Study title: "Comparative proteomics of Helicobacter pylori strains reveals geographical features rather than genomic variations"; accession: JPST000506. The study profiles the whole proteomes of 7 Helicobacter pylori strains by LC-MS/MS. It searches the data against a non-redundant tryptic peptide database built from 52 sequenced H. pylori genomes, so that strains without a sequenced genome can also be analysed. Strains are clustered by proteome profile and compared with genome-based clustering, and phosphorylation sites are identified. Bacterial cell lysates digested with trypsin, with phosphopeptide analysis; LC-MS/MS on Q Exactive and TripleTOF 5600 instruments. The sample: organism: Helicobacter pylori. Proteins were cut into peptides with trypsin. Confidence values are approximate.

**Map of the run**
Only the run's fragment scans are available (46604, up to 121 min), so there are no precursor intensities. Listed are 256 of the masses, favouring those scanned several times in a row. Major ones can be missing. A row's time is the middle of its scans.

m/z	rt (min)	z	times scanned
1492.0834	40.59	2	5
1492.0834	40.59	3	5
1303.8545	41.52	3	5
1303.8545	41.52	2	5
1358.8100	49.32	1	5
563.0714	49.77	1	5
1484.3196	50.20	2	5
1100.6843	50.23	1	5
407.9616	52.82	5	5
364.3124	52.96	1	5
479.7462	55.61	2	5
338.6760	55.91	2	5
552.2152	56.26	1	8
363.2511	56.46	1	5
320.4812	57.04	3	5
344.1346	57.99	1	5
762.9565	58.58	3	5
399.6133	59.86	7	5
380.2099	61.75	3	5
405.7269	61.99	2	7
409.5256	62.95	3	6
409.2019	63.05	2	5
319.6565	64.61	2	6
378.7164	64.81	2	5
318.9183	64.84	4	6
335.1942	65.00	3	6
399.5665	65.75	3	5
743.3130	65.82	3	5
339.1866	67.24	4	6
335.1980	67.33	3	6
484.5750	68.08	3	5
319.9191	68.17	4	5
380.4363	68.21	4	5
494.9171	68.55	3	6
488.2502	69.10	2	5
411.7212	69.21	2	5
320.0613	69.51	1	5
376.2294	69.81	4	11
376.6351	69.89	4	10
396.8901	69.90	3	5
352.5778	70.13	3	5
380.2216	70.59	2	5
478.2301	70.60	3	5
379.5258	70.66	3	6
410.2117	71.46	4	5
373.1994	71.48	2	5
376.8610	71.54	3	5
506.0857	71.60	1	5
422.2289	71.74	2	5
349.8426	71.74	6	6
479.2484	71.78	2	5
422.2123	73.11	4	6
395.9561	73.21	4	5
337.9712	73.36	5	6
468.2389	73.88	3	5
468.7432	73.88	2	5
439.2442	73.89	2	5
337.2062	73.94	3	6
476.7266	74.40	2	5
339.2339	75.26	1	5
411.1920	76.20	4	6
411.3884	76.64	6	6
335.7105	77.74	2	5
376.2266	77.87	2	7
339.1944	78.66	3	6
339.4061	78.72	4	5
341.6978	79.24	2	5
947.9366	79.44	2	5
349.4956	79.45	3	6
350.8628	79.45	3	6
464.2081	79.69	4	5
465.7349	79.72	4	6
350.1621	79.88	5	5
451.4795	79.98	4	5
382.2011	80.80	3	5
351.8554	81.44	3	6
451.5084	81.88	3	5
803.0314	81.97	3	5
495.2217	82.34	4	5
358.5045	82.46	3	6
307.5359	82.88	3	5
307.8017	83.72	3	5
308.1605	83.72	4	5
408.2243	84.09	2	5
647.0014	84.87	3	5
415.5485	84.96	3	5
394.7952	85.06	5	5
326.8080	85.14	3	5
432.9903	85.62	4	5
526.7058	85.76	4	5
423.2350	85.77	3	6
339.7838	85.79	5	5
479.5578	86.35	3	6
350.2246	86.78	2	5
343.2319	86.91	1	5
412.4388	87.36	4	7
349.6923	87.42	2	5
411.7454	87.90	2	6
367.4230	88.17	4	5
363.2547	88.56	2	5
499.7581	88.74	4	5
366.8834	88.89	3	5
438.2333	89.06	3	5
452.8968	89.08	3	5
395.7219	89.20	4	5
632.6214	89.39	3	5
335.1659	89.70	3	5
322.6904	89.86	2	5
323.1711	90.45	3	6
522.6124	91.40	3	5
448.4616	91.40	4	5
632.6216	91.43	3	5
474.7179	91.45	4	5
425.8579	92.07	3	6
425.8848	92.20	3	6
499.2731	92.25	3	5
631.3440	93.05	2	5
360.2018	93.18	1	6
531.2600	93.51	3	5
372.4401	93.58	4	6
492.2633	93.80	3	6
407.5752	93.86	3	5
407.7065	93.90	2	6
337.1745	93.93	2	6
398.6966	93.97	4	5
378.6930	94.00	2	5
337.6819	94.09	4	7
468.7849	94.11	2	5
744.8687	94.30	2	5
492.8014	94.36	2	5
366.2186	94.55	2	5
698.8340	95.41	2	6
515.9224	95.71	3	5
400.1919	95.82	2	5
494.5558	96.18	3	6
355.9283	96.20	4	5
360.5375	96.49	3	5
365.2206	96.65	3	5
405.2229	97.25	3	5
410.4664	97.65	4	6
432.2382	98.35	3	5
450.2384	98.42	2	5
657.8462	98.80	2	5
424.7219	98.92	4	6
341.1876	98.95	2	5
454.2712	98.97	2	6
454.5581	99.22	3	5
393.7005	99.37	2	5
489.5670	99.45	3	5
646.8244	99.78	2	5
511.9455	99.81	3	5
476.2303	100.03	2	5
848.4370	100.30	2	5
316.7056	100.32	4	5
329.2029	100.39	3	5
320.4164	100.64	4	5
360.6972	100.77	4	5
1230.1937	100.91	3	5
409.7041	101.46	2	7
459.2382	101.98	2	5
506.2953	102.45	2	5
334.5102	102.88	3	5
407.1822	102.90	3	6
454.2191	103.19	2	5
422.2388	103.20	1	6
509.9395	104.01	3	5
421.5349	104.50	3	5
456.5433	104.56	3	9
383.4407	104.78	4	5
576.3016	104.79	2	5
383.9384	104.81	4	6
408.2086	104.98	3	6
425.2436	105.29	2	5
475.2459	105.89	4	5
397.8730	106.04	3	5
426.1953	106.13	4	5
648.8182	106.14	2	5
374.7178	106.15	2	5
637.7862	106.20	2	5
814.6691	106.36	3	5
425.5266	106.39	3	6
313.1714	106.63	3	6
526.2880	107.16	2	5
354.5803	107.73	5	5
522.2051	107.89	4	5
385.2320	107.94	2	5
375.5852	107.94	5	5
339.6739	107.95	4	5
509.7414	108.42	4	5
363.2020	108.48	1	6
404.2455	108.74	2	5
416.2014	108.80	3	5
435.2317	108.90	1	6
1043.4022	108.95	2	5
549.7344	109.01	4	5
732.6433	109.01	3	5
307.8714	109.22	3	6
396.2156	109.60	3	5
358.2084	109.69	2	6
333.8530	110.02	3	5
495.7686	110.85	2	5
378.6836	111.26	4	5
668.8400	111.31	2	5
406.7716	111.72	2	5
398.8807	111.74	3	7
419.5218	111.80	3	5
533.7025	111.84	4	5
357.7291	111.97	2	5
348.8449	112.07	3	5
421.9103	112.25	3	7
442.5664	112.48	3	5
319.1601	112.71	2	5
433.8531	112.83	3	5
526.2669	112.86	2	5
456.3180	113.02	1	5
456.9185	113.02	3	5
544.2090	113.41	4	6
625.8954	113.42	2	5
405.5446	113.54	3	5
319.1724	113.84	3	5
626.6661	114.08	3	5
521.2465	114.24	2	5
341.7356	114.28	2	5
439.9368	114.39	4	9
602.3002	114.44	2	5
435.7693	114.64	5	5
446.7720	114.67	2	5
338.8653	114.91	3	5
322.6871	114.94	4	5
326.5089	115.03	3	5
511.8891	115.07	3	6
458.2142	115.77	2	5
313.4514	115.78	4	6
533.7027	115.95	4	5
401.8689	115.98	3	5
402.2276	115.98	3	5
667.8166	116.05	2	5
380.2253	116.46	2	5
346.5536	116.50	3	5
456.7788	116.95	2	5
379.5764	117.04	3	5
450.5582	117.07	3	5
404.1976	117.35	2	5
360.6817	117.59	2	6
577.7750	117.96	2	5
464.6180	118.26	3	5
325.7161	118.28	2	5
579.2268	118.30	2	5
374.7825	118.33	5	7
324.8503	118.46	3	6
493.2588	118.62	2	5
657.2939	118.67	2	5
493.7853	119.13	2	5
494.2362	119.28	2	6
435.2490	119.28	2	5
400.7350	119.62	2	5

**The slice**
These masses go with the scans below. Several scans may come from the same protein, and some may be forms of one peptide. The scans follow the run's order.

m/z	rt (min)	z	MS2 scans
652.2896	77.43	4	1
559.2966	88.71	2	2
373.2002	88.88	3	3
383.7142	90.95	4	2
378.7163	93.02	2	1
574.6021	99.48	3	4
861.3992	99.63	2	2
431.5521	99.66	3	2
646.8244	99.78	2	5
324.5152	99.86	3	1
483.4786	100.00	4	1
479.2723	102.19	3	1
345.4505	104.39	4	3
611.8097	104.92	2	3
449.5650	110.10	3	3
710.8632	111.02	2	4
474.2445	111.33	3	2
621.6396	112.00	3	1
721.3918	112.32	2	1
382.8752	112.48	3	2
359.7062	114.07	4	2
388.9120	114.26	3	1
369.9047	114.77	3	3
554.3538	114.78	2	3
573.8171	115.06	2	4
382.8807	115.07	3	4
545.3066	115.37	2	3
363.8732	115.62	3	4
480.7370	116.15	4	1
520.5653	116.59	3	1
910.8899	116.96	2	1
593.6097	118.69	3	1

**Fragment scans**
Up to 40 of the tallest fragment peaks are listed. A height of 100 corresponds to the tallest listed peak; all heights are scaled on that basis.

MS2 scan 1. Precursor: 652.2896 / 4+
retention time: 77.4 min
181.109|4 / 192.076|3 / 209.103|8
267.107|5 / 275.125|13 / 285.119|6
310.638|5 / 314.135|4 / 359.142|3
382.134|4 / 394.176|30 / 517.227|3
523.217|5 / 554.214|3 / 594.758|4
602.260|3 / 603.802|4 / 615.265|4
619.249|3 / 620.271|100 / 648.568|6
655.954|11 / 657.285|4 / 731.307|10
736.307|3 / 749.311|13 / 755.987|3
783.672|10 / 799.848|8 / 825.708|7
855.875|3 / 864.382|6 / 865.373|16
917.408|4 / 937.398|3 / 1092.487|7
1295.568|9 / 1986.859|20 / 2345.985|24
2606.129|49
Fragment annotation:
620.271	y5
2606.129	parent
394.176	y3
1986.859	b16
865.373	b14(2+)
749.311	y6
655.954	y16(3+)
731.307	y6-H2O
825.708	y20(3+)
1092.487	y9
267.107	internal EH
310.638	y5(2+)
523.217	y4
314.135	internal PES
917.408	y15-H2O(2+)
382.134	internal DEH
602.260	y5-H2O
Peptide candidates:
1. MKDEHNQEHDHLSQKEPESC(cam)K | 90%

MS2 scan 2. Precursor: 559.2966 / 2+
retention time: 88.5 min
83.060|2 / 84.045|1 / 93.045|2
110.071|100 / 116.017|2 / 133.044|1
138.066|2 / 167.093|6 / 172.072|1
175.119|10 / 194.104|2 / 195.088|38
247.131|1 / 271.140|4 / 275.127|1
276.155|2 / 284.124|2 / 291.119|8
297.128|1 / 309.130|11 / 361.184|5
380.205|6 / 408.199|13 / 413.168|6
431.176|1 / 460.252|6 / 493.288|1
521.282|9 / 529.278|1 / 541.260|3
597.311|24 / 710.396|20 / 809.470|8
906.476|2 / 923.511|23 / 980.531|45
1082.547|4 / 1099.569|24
Fragment annotation:
110.071	imm. H
980.531	y9
195.088	b2
597.311	y5
923.511	y8
710.396	y6
408.199	b4
309.130	b3
175.119	y1
521.282	b5
809.470	y7
291.119	b3-H2O
380.205	a4
460.252	y4
167.093	a2
361.184	y3
271.140	internal GNV
906.476	y8-NH3
172.072	internal GN
493.288	a5
84.045	imm. E-H2O
Peptide candidates:
1. HGNVIHVGER | 99%

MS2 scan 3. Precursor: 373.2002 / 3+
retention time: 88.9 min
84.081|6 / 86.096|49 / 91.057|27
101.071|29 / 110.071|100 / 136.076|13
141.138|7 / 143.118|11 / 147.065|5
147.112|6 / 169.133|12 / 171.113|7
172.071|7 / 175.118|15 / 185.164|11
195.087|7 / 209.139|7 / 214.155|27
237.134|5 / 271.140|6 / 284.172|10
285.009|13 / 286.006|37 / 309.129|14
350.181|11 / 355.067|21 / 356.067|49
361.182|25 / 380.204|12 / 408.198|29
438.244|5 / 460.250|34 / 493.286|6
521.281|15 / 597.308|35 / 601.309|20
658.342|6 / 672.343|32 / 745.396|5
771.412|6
The same neutral mass as scan 2, at another charge and at about the same time. Shared peaks include that scan's b2, b3, b4, b5, y1, y3, y4 and y5.
Fragment annotation:
110.071	imm. H
86.096	imm. L/I
597.308	y5
460.250	y4
408.198	b4
361.182	y3
521.281	b5
175.118	y1
309.129	b3
380.204	a4
195.087	b2
209.139	internal HV-CO
172.071	internal GN
658.342	b6
493.286	a5
271.140	internal GNV
237.134	internal HV
Peptide candidates:
1. HGNVIHVGER | 99%

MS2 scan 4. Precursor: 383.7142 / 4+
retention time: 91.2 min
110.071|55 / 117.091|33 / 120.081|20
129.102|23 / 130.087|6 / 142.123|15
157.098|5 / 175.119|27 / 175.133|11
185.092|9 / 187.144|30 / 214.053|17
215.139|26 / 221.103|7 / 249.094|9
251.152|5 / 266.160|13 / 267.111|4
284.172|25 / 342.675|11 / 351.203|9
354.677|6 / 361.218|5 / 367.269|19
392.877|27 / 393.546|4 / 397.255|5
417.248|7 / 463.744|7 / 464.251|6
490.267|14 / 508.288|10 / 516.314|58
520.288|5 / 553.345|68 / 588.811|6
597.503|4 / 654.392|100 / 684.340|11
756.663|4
Fragment annotation:
110.071	imm. H
175.119	y1
392.877	y9(3+)
490.267	y4
684.340	y5
342.675	y5(2+)
463.744	y7(2+)
588.811	y9(2+)
520.288	y8(2+)
361.218	y3
Peptide candidates:
1. IIEHINKH(cam)ESVR | 75%

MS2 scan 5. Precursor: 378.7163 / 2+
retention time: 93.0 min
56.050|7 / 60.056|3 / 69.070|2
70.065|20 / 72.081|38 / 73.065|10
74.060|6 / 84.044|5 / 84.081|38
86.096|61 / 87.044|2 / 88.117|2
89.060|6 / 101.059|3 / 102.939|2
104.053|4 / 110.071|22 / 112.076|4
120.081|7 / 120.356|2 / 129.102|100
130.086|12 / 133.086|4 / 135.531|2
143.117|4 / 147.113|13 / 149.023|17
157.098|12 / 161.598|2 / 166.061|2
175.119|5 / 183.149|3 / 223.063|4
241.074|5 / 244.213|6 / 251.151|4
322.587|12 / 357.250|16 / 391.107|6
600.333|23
Fragment annotation:
129.102	a2
86.096	imm. L/I
84.081	imm. K-NH3
72.081	imm. V
600.333	y6
70.065	imm. P
357.250	y3
147.113	y1
130.086	y1-NH3
157.098	b2
84.044	imm. E-H2O
Peptide candidates:
1. GVGGEPIK | 65%

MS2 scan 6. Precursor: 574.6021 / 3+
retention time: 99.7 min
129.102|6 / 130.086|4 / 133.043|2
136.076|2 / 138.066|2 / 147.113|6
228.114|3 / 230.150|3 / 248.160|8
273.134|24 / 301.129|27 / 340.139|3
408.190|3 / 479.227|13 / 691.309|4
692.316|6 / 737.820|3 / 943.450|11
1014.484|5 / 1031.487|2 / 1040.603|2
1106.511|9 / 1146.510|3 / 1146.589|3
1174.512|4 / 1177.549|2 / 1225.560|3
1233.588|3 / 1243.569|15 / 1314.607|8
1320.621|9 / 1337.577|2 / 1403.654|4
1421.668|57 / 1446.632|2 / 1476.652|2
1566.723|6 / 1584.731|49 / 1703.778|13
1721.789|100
Fragment annotation:
1721.789	parent
1421.668	y13
1584.731	y14
301.129	b2
273.134	a2
1243.569	b11
479.227	y4
1320.621	y12
248.160	y2
1314.607	b12
147.113	y1
129.102	y1-H2O
1566.723	y14-H2O
1403.654	y13-H2O
691.309	y6
130.086	y1-NH3
408.190	y3
737.820	b13(2+)
1225.560	b11-H2O
230.150	y2-H2O
1233.588	y11
136.076	imm. Y
133.043	imm. C(cam)
1031.487	b9
Peptide candidates:
1. HYTSTGVREPDAC(cam)TK | 99%

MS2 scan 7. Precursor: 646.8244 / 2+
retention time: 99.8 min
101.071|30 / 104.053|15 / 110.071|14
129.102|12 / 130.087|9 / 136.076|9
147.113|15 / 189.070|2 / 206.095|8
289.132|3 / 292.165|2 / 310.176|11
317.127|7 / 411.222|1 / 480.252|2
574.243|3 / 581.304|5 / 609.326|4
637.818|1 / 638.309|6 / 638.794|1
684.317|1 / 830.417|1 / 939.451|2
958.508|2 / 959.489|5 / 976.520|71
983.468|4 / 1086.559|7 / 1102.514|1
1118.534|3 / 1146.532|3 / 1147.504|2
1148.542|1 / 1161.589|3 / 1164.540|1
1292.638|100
Fragment annotation:
1292.638	parent
976.520	y8
101.071	imm. Q
147.113	y1
104.053	imm. M
129.102	y1-H2O
310.176	y2
136.076	imm. Y
130.087	y1-NH3
1086.559	y9-H2O
317.127	b3
638.309	parent-NH3(2+)
959.489	y8-NH3
581.304	y10(2+)
609.326	y5
983.468	b9
1118.534	a10
1146.532	b10
289.132	a3
1161.589	y10
958.508	y8-H2O
292.165	y2-H2O
480.252	y8-NH3(2+)
189.070	b2
637.818	parent-H2O(2+)
411.222	y3
684.317	b6
Peptide candidates:
1. MGQPNRPTTYK | 99%

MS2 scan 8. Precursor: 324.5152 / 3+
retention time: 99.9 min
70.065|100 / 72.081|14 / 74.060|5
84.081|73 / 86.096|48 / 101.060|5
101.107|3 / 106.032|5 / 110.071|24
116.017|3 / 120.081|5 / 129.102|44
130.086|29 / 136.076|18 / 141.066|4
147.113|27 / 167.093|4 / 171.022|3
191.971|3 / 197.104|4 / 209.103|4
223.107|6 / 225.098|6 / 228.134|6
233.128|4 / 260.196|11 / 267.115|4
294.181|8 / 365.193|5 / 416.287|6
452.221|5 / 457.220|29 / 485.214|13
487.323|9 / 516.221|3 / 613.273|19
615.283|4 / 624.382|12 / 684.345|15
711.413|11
Fragment annotation:
70.065	imm. P
84.081	imm. K-NH3
86.096	imm. L/I
129.102	y1-H2O
130.086	y1-NH3
457.220	a4
147.113	y1
110.071	imm. H
613.273	b6
136.076	imm. Y
72.081	imm. V
485.214	b4
624.382	y6
711.413	y7
260.196	y2
487.323	y5
228.134	internal AGV
416.287	y4
225.098	internal SH
365.193	internal HAGV
74.060	y1(2+)
233.128	a2
209.103	internal HA
197.104	internal SH-CO
101.107	imm. K
Peptide candidates:
1. PYSHAGVLK | 99%

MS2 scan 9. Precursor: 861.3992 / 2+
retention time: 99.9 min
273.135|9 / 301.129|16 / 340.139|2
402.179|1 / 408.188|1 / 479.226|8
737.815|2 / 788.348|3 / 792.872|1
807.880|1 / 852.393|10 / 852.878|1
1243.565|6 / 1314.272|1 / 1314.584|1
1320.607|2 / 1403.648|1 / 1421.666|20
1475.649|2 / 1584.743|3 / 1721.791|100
Same neutral mass as scan 6, at another charge and at about the same time. Recurring here: scan 6's b11, b12, b13(2+), y3, y4, y12, y13 and y14.
Fragment annotation:
1721.791	parent
1421.666	y13
301.129	b2
852.393	parent-H2O(2+)
273.135	a2
479.226	y4
1243.565	b11
1584.743	y14
788.348	b14(2+)
1320.607	y12
737.815	b13(2+)
408.188	y3
1403.648	y13-H2O
1314.584	b12
792.872	y14(2+)
402.179	b3
852.878	parent-NH3(2+)
Peptide candidates:
1. HYTSTGVREPDAC(cam)TK | 99%

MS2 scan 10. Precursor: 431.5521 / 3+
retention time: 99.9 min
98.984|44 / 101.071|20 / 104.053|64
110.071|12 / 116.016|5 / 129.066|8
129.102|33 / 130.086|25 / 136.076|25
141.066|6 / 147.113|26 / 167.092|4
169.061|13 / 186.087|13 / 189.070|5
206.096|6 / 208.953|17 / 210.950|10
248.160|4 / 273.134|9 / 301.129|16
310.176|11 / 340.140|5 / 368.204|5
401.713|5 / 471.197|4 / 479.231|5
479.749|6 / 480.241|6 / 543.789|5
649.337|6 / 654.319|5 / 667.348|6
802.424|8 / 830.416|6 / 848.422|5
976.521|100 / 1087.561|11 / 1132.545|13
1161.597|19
The same neutral mass as scan 7, at another charge and at about the same time. The peaks in common include that scan's b2, y1, y2, y8 and y10.
Fragment annotation:
976.521	y8
104.053	imm. M
129.102	y1-H2O
147.113	y1
130.086	y1-NH3
136.076	imm. Y
101.071	imm. Q
1161.597	y10
186.087	internal GQ
1087.561	y9-NH3
310.176	y2
667.348	internal PNRPTT
543.789	y9-H2O(2+)
368.204	internal PNR
189.070	b2
Peptide candidates:
1. MGQPNRPTTYK | 99%

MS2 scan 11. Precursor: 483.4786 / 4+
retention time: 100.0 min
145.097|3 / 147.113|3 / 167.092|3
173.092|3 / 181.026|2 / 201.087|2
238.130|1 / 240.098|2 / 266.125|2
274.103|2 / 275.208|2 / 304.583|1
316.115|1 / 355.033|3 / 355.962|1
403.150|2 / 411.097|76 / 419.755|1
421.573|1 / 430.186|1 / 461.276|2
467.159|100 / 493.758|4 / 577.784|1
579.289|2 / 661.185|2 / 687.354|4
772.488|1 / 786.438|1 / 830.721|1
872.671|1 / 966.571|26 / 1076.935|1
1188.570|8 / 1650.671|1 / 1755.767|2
Fragment annotation:
1188.570	y10
493.758	y8(2+)
147.113	y1
173.092	b2
145.097	a2
275.208	y2
Peptide candidates:
1. TAEQQNASDAEVSH(cam)MKK | 35%

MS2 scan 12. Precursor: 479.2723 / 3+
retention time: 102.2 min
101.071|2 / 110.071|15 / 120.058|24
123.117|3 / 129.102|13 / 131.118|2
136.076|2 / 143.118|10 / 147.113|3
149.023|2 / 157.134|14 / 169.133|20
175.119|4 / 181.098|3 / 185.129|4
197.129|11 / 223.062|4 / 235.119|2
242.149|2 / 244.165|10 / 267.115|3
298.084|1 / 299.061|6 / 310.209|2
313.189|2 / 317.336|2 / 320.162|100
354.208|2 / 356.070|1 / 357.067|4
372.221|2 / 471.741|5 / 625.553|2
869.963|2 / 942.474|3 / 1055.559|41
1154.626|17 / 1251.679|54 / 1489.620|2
Fragment annotation:
1251.679	y10
1055.559	y8
1154.626	y9
110.071	imm. H
157.134	a2
471.741	y7(2+)
185.129	b2
175.119	y1
942.474	y7
101.071	imm. Q
Peptide candidates:
1. IAPVIEQTSH(cam)KR | 20%
2. IAPVIEQTSHK(cam)R | 15%
Same sequence; the site is what is uncertain.

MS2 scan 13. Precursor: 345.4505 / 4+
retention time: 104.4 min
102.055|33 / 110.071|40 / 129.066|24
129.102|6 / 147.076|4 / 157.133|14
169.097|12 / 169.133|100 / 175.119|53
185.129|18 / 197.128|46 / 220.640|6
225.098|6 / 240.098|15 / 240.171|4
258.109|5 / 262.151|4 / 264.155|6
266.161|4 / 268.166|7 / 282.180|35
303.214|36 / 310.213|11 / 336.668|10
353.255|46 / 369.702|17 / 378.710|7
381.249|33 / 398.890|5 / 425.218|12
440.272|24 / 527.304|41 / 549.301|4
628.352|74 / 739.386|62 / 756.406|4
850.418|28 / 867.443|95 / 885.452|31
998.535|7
Fragment annotation:
169.133	internal PV-CO
867.443	y7-H2O
628.352	y5
739.386	y6-NH3
175.119	y1
353.255	a4
197.128	internal PV
527.304	y4
110.071	imm. H
303.214	y2
282.180	b3
381.249	b4
102.055	imm. E
885.452	y7
440.272	y3
185.129	b2
369.702	y6-H2O(2+)
240.098	internal EQ-H2O
157.133	a2
169.097	internal AP
310.213	internal PVI
998.535	y8
268.166	internal APV
378.710	y6(2+)
264.155	y4(2+)
220.640	y3(2+)
225.098	internal SH
398.890	y10(3+)
258.109	internal EQ
266.161	internal HK
549.301	y9(2+)
756.406	y6
Peptide candidates:
1. IAPVIEQTSHKR | 99%

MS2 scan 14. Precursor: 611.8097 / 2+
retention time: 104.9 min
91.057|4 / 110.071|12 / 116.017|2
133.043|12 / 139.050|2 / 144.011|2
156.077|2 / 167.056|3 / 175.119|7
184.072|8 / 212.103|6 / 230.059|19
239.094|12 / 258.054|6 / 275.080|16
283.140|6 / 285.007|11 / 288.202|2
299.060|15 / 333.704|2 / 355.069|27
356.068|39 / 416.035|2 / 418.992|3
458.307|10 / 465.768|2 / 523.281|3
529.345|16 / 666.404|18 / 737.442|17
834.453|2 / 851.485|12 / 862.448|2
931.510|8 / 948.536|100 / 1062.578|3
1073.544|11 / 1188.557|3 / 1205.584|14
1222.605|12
Fragment annotation:
948.536	y9
666.404	y6
737.442	y7
275.080	b2
529.345	y5
1222.605	parent
133.043	a1
851.485	y8
110.071	imm. H
458.307	y4
931.510	y9-NH3
175.119	y1
258.054	b2-NH3
283.140	internal PNA
212.103	internal NP
1062.578	y10
523.281	y10-NH3(2+)
288.202	y2
333.704	y6(2+)
834.453	y8-NH3
Peptide candidates:
1. C(cam)NPNAHAGIIR | 99%

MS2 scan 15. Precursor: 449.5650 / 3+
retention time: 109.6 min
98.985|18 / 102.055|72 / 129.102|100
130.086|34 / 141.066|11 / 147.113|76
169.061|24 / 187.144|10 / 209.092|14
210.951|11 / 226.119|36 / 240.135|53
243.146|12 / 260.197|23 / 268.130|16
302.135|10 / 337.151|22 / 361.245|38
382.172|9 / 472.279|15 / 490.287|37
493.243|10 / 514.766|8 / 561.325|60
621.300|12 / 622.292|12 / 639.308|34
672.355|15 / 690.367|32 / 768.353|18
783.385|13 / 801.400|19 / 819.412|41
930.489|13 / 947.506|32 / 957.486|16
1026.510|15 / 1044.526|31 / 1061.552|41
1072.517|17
Fragment annotation:
129.102	y1-H2O
147.113	y1
102.055	a1
561.325	y5
819.412	y7
1061.552	y9
361.245	y3
490.287	y4
639.308	b6-H2O
130.086	y1-NH3
690.367	y6
947.506	y8
1044.526	y9-NH3
169.061	b2-H2O
260.197	y2
801.400	y7-H2O
768.353	b7-H2O
268.130	b3-H2O
672.355	y6-H2O
472.279	y4-H2O
243.146	internal NK
302.135	internal AET
382.172	b4-H2O
Peptide candidates:
1. EGVNKEEAETIK | 99%

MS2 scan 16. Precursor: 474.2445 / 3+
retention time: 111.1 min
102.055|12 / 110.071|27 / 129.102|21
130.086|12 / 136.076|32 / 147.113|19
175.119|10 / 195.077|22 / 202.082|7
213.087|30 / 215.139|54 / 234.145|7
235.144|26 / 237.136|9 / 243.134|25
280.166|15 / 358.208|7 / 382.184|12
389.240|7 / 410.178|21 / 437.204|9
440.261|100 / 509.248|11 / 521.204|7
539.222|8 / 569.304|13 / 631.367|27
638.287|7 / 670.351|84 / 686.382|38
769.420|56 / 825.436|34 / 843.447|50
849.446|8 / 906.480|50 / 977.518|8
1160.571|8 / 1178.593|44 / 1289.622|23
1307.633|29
Fragment annotation:
440.261	y4
670.351	y6
769.420	y7
215.139	a2
906.480	y8
1178.593	y11
1307.633	y12
110.071	imm. H
243.134	b2
1289.622	y12-H2O
410.178	internal SNAH
569.304	y5
102.055	imm. E
175.119	y1
237.136	internal HV
1160.571	y11-H2O
977.518	y9
202.082	internal SN
Peptide candidates:
1. LESNAHVTEPPAR | 99%

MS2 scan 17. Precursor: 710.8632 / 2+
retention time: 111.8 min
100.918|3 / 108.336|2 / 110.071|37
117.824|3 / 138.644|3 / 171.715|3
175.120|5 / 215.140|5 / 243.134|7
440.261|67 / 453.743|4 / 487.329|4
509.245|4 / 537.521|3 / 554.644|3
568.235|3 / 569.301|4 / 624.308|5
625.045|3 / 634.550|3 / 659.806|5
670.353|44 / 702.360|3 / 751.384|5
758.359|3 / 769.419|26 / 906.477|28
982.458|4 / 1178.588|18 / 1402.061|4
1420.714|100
Same neutral mass as scan 16, in a different charge state. Shared peaks include that scan's b2, y1, y4, y5, y6, y7, y8 and y11.
Fragment annotation:
1420.714	parent
440.261	y4
670.353	y6
110.071	imm. H
906.477	y8
769.419	y7
1178.588	y11
243.134	b2
175.120	y1
215.140	a2
569.301	y5
453.743	y8(2+)
Peptide candidates:
1. LESNAHVTEPPAR | 99%

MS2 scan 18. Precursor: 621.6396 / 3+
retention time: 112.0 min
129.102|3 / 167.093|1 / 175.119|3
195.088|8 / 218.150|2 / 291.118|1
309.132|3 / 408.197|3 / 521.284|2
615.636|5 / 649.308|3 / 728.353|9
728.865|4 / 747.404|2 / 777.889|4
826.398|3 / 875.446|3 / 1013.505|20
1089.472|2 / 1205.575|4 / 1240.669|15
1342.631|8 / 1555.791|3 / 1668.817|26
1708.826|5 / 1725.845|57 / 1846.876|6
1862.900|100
Against scan 3, the neutral mass is about 745.32 Da heavier. The peaks in common include that scan's b2, b3, b4, b5 and y1. Shifted by that mass: that scan's y4 to 1205.575 (y10 here), y5 to 1342.631 (y11 here).
Fragment annotation:
1862.900	parent
1725.845	y15
1668.817	y14
728.353	y12(2+)
195.088	b2
1342.631	y11
1708.826	y15-NH3
615.636	parent-H2O(3+)
777.889	y13(2+)
1205.575	y10
826.398	y14-NH3(2+)
649.308	y5
408.197	b4
175.119	y1
309.132	b3
521.284	b5
1089.472	y9-NH3
291.118	b3-H2O
167.093	a2
Peptide candidates:
1. HGNVIHVGERDC(cam)SVQR | 99%

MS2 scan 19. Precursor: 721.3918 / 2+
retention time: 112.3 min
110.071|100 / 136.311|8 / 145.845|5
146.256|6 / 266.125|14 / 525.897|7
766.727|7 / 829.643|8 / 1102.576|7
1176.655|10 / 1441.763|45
Fragment annotation:
110.071	imm. H
266.125	b2
1176.655	y11
Peptide candidates:
1. HQTLSVVGTDTKR | 60%

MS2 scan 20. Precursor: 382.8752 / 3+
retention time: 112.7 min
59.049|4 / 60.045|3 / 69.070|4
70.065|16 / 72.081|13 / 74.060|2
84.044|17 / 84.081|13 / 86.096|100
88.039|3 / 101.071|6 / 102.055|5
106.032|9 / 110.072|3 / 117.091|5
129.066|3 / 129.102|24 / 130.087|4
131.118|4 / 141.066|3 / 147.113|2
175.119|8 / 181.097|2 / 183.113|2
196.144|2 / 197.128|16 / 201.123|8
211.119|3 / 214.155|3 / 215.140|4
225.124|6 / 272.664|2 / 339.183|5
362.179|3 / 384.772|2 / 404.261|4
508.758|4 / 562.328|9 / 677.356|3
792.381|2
Fragment annotation:
86.096	imm. L/I
84.044	imm. Q-NH3
84.081	imm. K-NH3
562.328	y5
175.119	y1
101.071	imm. Q
225.124	b2-NH3
339.183	y6(2+)
404.261	y3
508.758	y9-NH3(2+)
677.356	y6
88.039	imm. D
214.155	a2
792.381	y7
272.664	y5-H2O(2+)
74.060	imm. T
Peptide candidates:
1. IQLDDGTTKR | 99%

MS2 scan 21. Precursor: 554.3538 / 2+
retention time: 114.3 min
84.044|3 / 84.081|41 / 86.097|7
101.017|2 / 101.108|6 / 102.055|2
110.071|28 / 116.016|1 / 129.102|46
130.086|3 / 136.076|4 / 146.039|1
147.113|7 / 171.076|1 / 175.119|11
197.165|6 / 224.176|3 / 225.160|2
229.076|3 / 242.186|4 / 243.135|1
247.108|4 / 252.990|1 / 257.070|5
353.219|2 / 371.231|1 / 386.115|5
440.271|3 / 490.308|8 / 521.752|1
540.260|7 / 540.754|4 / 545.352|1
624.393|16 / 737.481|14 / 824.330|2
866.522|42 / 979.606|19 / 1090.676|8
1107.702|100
Fragment annotation:
1107.702	parent
866.522	y7
84.081	imm. K-NH3
110.071	imm. H
979.606	y8
624.393	y5
737.481	y6
175.119	y1
490.308	y8(2+)
86.097	imm. L/I
101.108	a1
242.186	b2
84.044	imm. E-H2O
440.271	y3
224.176	b2-H2O
102.055	imm. E
353.219	b3-H2O
225.160	b2-NH3
545.352	parent-H2O(2+)
371.231	b3
Peptide candidates:
1. KLELALHKR | 99%

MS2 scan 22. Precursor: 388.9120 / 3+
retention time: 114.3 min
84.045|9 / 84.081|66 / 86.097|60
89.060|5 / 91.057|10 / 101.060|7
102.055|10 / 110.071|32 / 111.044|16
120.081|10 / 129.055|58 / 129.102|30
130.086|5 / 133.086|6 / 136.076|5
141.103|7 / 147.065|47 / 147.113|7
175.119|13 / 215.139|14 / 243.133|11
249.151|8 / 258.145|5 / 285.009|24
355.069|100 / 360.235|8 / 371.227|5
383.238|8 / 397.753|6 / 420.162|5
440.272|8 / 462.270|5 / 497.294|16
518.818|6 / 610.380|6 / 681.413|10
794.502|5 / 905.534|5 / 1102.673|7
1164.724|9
Relative to scan 21, this peptide measures about 57.02 Da heavier. The peaks in common include that scan's b3 and y1. Moved by the same mass, divided by the ion's charge: that scan's y3 to 497.294, y5 to 681.413, y6 to 794.502, y8(2+) to 518.818.
Fragment annotation:
84.081	imm. K-NH3
86.097	imm. L/I
110.071	imm. H
497.294	y3
175.119	y1
102.055	imm. E
681.413	y5
1164.724	parent
84.045	imm. E-H2O
360.235	y2
249.151	y3(2+)
383.238	parent-NH3(3+)
610.380	y4
518.818	y8(2+)
397.753	y6(2+)
905.534	y7-H2O
371.227	b3
794.502	y6
462.270	y7(2+)
Peptide candidates:
1. KLELALHK(cam)R | 70%

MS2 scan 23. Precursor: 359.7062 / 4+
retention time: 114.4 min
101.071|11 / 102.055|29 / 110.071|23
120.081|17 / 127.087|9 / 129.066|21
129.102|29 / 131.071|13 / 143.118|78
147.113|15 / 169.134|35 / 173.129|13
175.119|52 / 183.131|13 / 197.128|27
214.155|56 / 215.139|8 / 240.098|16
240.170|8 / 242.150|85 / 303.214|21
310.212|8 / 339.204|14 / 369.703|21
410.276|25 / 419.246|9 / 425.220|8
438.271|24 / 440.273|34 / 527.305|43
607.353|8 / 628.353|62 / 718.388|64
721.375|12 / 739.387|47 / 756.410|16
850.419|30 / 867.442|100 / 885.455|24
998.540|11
Compared with scan 13, this peptide measures about 57.02 Da heavier. The peaks in common include that scan's y1, y2, y3, y4, y5, y6, y7 and y8. Moved by the same mass: that scan's b2 to 242.150, b3 to 339.204, b4 to 438.271.
Fragment annotation:
867.442	y7-H2O
242.150	b2
143.118	a1
628.353	y5
214.155	a2
175.119	y1
739.387	y6-NH3
527.305	y4
169.134	internal PV-CO
440.273	y3
102.055	imm. E
197.128	internal PV
410.276	a4
885.455	y7
438.271	b4
110.071	imm. H
303.214	y2
369.703	y6-H2O(2+)
756.410	y6
339.204	b3
101.071	imm. Q
998.540	y8
310.212	internal PVI
Peptide candidates:
1. (cam)-IAPVIEQTSHKR | 75%

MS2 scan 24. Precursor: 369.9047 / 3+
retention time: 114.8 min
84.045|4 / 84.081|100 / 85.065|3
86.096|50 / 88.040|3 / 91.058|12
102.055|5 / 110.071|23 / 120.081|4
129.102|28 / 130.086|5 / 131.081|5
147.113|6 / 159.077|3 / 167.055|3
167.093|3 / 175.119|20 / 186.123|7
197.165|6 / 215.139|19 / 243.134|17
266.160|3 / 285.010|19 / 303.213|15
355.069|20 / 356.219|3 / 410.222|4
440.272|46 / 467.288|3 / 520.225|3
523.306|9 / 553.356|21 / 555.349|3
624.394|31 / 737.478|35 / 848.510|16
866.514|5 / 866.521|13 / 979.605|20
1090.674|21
The same neutral mass as scan 21, in a different charge state. Recurring here: scan 21's y1, y3, y5, y6, y7 and y8.
Fragment annotation:
84.081	imm. K-NH3
86.096	imm. L/I
440.272	y3
737.478	y6
624.394	y5
110.071	imm. H
553.356	y4
979.605	y8
175.119	y1
215.139	internal LE-CO
243.134	internal LE
848.510	y7-H2O
303.213	y2
866.521	y7
102.055	imm. E
84.045	imm. E-H2O
356.219	internal LEL
467.288	b4-NH3
555.349	b5
266.160	internal HK
Peptide candidates:
1. KLELALHKR | 99%

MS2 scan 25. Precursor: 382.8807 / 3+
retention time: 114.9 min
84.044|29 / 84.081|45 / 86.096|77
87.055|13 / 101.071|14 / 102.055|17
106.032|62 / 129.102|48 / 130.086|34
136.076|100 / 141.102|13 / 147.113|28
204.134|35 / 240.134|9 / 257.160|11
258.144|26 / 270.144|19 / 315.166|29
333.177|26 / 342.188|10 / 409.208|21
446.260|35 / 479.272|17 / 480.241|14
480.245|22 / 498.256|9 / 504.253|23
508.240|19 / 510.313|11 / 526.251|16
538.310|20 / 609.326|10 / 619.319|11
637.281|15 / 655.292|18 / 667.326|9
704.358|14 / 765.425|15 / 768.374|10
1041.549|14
Fragment annotation:
136.076	imm. Y
86.096	imm. L/I
129.102	y1-H2O
84.081	imm. K-NH3
446.260	y3
130.086	y1-NH3
315.166	y2-H2O
147.113	y1
333.177	y2
538.310	b5
87.055	a1
510.313	a5
609.326	y4
342.188	b3
Peptide candidates:
1. NARPVYLE(cam)K | 75%

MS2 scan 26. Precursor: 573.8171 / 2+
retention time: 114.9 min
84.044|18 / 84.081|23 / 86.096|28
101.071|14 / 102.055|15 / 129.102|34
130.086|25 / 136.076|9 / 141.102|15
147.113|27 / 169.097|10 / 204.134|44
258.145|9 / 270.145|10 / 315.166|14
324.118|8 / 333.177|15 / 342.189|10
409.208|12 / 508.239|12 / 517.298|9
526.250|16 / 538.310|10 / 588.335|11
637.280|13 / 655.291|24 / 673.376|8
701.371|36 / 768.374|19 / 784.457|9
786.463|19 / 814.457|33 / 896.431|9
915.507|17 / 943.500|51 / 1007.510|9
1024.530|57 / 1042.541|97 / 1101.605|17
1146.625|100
Fragment annotation:
1146.625	parent
701.371	b6
129.102	y1-H2O
814.457	b7
86.096	imm. L/I
147.113	y1
130.086	y1-NH3
84.081	imm. K-NH3
786.463	a7
333.177	y2
315.166	y2-H2O
538.310	b5
342.189	b3
136.076	imm. Y
673.376	a6
Peptide candidates:
1. NARPVYLE(cam)K | 65%
2. NARPVYLEK(cam) | 5%
Same sequence; the site is what is uncertain.

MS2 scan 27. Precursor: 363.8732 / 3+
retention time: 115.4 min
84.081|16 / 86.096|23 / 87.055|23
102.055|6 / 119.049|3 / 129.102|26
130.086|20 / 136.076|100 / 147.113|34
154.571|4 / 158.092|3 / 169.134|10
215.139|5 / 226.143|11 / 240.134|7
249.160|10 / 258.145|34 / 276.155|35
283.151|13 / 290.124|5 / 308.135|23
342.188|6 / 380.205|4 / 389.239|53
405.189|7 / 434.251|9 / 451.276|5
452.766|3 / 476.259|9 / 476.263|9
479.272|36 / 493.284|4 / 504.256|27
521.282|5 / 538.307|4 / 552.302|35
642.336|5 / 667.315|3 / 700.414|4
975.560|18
Fragment annotation:
136.076	imm. Y
389.239	y3
276.155	y2
552.302	y4
258.145	y2-H2O
147.113	y1
129.102	y1-H2O
86.096	imm. L/I
87.055	a1
130.086	y1-NH3
975.560	y8
84.081	imm. K-NH3
102.055	imm. E
342.188	b3
521.282	b5-NH3
538.307	b5
158.092	a2
452.766	y7(2+)
Peptide candidates:
1. NARPVYLEK | 99%

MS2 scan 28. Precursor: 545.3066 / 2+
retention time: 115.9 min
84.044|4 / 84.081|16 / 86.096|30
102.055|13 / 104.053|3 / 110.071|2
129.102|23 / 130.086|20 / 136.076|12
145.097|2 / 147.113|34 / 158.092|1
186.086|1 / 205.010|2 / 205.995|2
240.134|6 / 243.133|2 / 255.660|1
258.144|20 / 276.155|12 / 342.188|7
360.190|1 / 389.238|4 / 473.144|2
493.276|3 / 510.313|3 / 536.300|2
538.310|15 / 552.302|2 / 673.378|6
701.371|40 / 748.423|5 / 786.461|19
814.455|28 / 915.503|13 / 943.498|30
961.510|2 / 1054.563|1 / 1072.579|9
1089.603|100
Same neutral mass as scan 27, in a different charge state. The peaks in common include that scan's b3, b5, y1, y2, y3 and y4.
Fragment annotation:
1089.603	parent
701.371	b6
147.113	y1
86.096	imm. L/I
943.498	b8
814.455	b7
129.102	y1-H2O
258.144	y2-H2O
130.086	y1-NH3
786.461	a7
84.081	imm. K-NH3
538.310	b5
102.055	imm. E
915.503	a8
276.155	y2
136.076	imm. Y
342.188	b3
673.378	a6
748.423	y6
389.238	y3
84.044	imm. E-H2O
510.313	a5
552.302	y4
243.133	internal LE
536.300	parent-H2O(2+)
186.086	b2
360.190	internal PVY
158.092	a2
Peptide candidates:
1. NARPVYLEK | 99%

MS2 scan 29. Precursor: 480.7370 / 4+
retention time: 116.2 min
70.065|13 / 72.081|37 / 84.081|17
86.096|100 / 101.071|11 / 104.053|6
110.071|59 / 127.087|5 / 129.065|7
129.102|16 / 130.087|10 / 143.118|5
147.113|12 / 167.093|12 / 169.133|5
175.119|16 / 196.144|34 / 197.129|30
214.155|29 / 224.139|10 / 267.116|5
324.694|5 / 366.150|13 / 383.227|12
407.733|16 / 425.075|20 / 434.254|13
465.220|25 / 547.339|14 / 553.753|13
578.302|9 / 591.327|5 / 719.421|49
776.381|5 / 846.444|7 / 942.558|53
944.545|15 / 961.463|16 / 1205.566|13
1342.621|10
Fragment annotation:
86.096	imm. L/I
110.071	imm. H
72.081	imm. V
465.220	b4
175.119	y1
1205.566	y10
366.150	b3
553.753	y9(2+)
167.093	a1
101.071	imm. Q
1342.621	y11
578.302	b5
Peptide candidates:
1. (cam)-HGNVIHVGERDC(cam)SVQR | 25%
2. H(cam)GNVIHVGERDC(cam)SVQR | 15%
Same sequence; the site is what is uncertain.

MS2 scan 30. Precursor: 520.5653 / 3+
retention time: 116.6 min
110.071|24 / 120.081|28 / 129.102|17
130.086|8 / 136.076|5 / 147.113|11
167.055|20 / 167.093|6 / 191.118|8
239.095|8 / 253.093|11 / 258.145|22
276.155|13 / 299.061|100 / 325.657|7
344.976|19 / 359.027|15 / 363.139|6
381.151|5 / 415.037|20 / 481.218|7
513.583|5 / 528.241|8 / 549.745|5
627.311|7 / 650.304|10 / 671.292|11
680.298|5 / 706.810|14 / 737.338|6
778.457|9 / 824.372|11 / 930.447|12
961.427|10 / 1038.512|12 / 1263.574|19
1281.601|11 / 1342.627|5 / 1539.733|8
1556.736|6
Fragment annotation:
120.081	imm. F
110.071	imm. H
706.810	y12(2+)
824.372	y7
671.292	y11(2+)
650.304	y5
961.427	y8
191.118	a2
481.218	y8(2+)
325.657	y5(2+)
363.139	internal NEH-H2O
737.338	y6
549.745	y9(2+)
381.151	internal NEH
Peptide candidates:
1. FANEHHSSPC(cam)AFR | 99%

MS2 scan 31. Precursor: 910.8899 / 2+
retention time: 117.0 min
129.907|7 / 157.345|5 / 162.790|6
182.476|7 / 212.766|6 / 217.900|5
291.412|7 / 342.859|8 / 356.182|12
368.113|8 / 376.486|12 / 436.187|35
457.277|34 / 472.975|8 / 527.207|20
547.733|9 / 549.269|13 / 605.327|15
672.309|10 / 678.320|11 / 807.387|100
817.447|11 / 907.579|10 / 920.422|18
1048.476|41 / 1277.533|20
Fragment annotation:
1048.476	y9
436.187	y3
527.207	b5-NH3
1277.533	y11
920.422	y7
549.269	y4
678.320	y5
Peptide candidates:
1. QTENANDGANQELC(cam)EK | 90%

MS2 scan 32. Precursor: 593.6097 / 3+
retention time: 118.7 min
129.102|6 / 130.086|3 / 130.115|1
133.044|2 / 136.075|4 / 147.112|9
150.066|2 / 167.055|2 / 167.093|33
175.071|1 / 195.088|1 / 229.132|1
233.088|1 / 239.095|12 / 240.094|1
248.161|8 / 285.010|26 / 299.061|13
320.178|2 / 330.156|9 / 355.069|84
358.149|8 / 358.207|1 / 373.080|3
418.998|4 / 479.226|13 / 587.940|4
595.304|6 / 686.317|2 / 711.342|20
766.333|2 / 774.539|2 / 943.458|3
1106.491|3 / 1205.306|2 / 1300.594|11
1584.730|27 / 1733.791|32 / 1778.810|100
Fragment annotation:
1778.810	parent
167.093	a1
1584.730	y14
711.342	y13(2+)
479.226	y4
1300.594	b11
147.112	y1
330.156	a2
358.149	b2
248.161	y2
129.102	y1-H2O
587.940	parent-NH3(3+)
136.075	imm. Y
130.086	y1-NH3
686.317	b12(2+)
766.333	b13(2+)
133.044	imm. C(cam)
Peptide candidates:
1. H(cam)YTSTGVREPDAC(cam)TK | 20%
2. (cam)-HYTSTGVREPDAC(cam)TK | 15%
Same sequence; the site is what is uncertain.

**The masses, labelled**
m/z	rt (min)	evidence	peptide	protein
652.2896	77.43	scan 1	MKDEHNQEHDHLSQKEPESC(cam)K	grpE
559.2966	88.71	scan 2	HGNVIHVGER	Biotin carboxylase (A0A3N5DD14)
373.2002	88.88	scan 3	HGNVIHVGER	Biotin carboxylase (A0A3N5DD14)
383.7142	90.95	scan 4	IIEHINKH(cam)ESVR (uncertain)	a variant or close relative of pgdA, if the peptide is right
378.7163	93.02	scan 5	GVGGEPIK (uncertain)	dnaE, if the peptide is right
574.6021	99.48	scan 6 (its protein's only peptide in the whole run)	HYTSTGVREPDAC(cam)TK	Alginate lyase (A0A2A6YM26) (rests on one peptide)
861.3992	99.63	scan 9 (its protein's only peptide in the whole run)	HYTSTGVREPDAC(cam)TK	Alginate lyase (A0A2A6YM26) (rests on one peptide)
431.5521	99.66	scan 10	MGQPNRPTTYK	NAD(P)/FAD-dependent oxidoreductase (A0AAW8XE08)
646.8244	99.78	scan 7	MGQPNRPTTYK	NAD(P)/FAD-dependent oxidoreductase (A0AAW8XE08)
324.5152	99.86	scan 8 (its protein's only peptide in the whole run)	PYSHAGVLK	HesA/MoeB/ThiF family protein (A0A7K1P0N7) (rests on one peptide)
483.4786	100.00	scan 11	TAEQQNASDAEVSH(cam)MKK (only a guess)	DUF465 domain-containing protein (A0A024C2Q9), if the peptide is right
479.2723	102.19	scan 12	IAPVIEQTSH(cam)KR (only a guess)	dnaN, if the peptide is right
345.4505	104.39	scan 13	IAPVIEQTSHKR	dnaN
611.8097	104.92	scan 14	C(cam)NPNAHAGIIR	nrdA
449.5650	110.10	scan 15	EGVNKEEAETIK	rplL
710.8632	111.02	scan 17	LESNAHVTEPPAR	topA
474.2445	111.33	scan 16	LESNAHVTEPPAR	topA
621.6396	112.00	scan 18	HGNVIHVGERDC(cam)SVQR	Biotin carboxylase (A0A3N5DD14)
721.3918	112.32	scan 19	HQTLSVVGTDTKR (uncertain)	dnaN, if the peptide is right
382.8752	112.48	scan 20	IQLDDGTTKR	rpmB
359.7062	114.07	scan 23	(cam)-IAPVIEQTSHKR (uncertain)	dnaN, if the peptide is right
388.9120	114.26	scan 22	KLELALHK(cam)R (uncertain)	HP_1445 (or a close relative), if the peptide is right
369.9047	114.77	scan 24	KLELALHKR	HP_1445 (or a close relative)
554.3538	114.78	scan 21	KLELALHKR	HP_1445 (or a close relative)
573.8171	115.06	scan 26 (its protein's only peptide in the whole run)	NARPVYLE(cam)K (uncertain)	Superoxide dismutase (A0AAC8MZT1), if the peptide is right (rests on one peptide)
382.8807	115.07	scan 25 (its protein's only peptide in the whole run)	NARPVYLE(cam)K (uncertain)	Superoxide dismutase (A0AAC8MZT1), if the peptide is right (rests on one peptide)
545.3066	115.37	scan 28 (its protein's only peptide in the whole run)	NARPVYLEK	Superoxide dismutase (A0AAC8MZT1) (rests on one peptide)
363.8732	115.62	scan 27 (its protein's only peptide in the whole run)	NARPVYLEK	Superoxide dismutase (A0AAC8MZT1) (rests on one peptide)
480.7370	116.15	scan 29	(cam)-HGNVIHVGERDC(cam)SVQR (only a guess)	Biotin carboxylase (A0A3N5DD14), if the peptide is right
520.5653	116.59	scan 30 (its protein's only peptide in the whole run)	FANEHHSSPC(cam)AFR	dxs (rests on one peptide)
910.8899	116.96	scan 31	QTENANDGANQELC(cam)EK	a variant or close relative of topA
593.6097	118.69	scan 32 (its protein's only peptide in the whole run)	H(cam)YTSTGVREPDAC(cam)TK (only a guess)	Alginate lyase (A0A2A6YM26), if the peptide is right (rests on one peptide)

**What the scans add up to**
- Scans 2, 3 and 18: 2 peptides of Biotin carboxylase (EGW01_02270, A0A3N5DD14). These scans cover residues 232-247 of its 458 residues. Scan 29 may belong here too.
- Scans 16, 17 and 31: 2 peptides of DNA topoisomerase 1 (topA, P55991) or of its close relatives.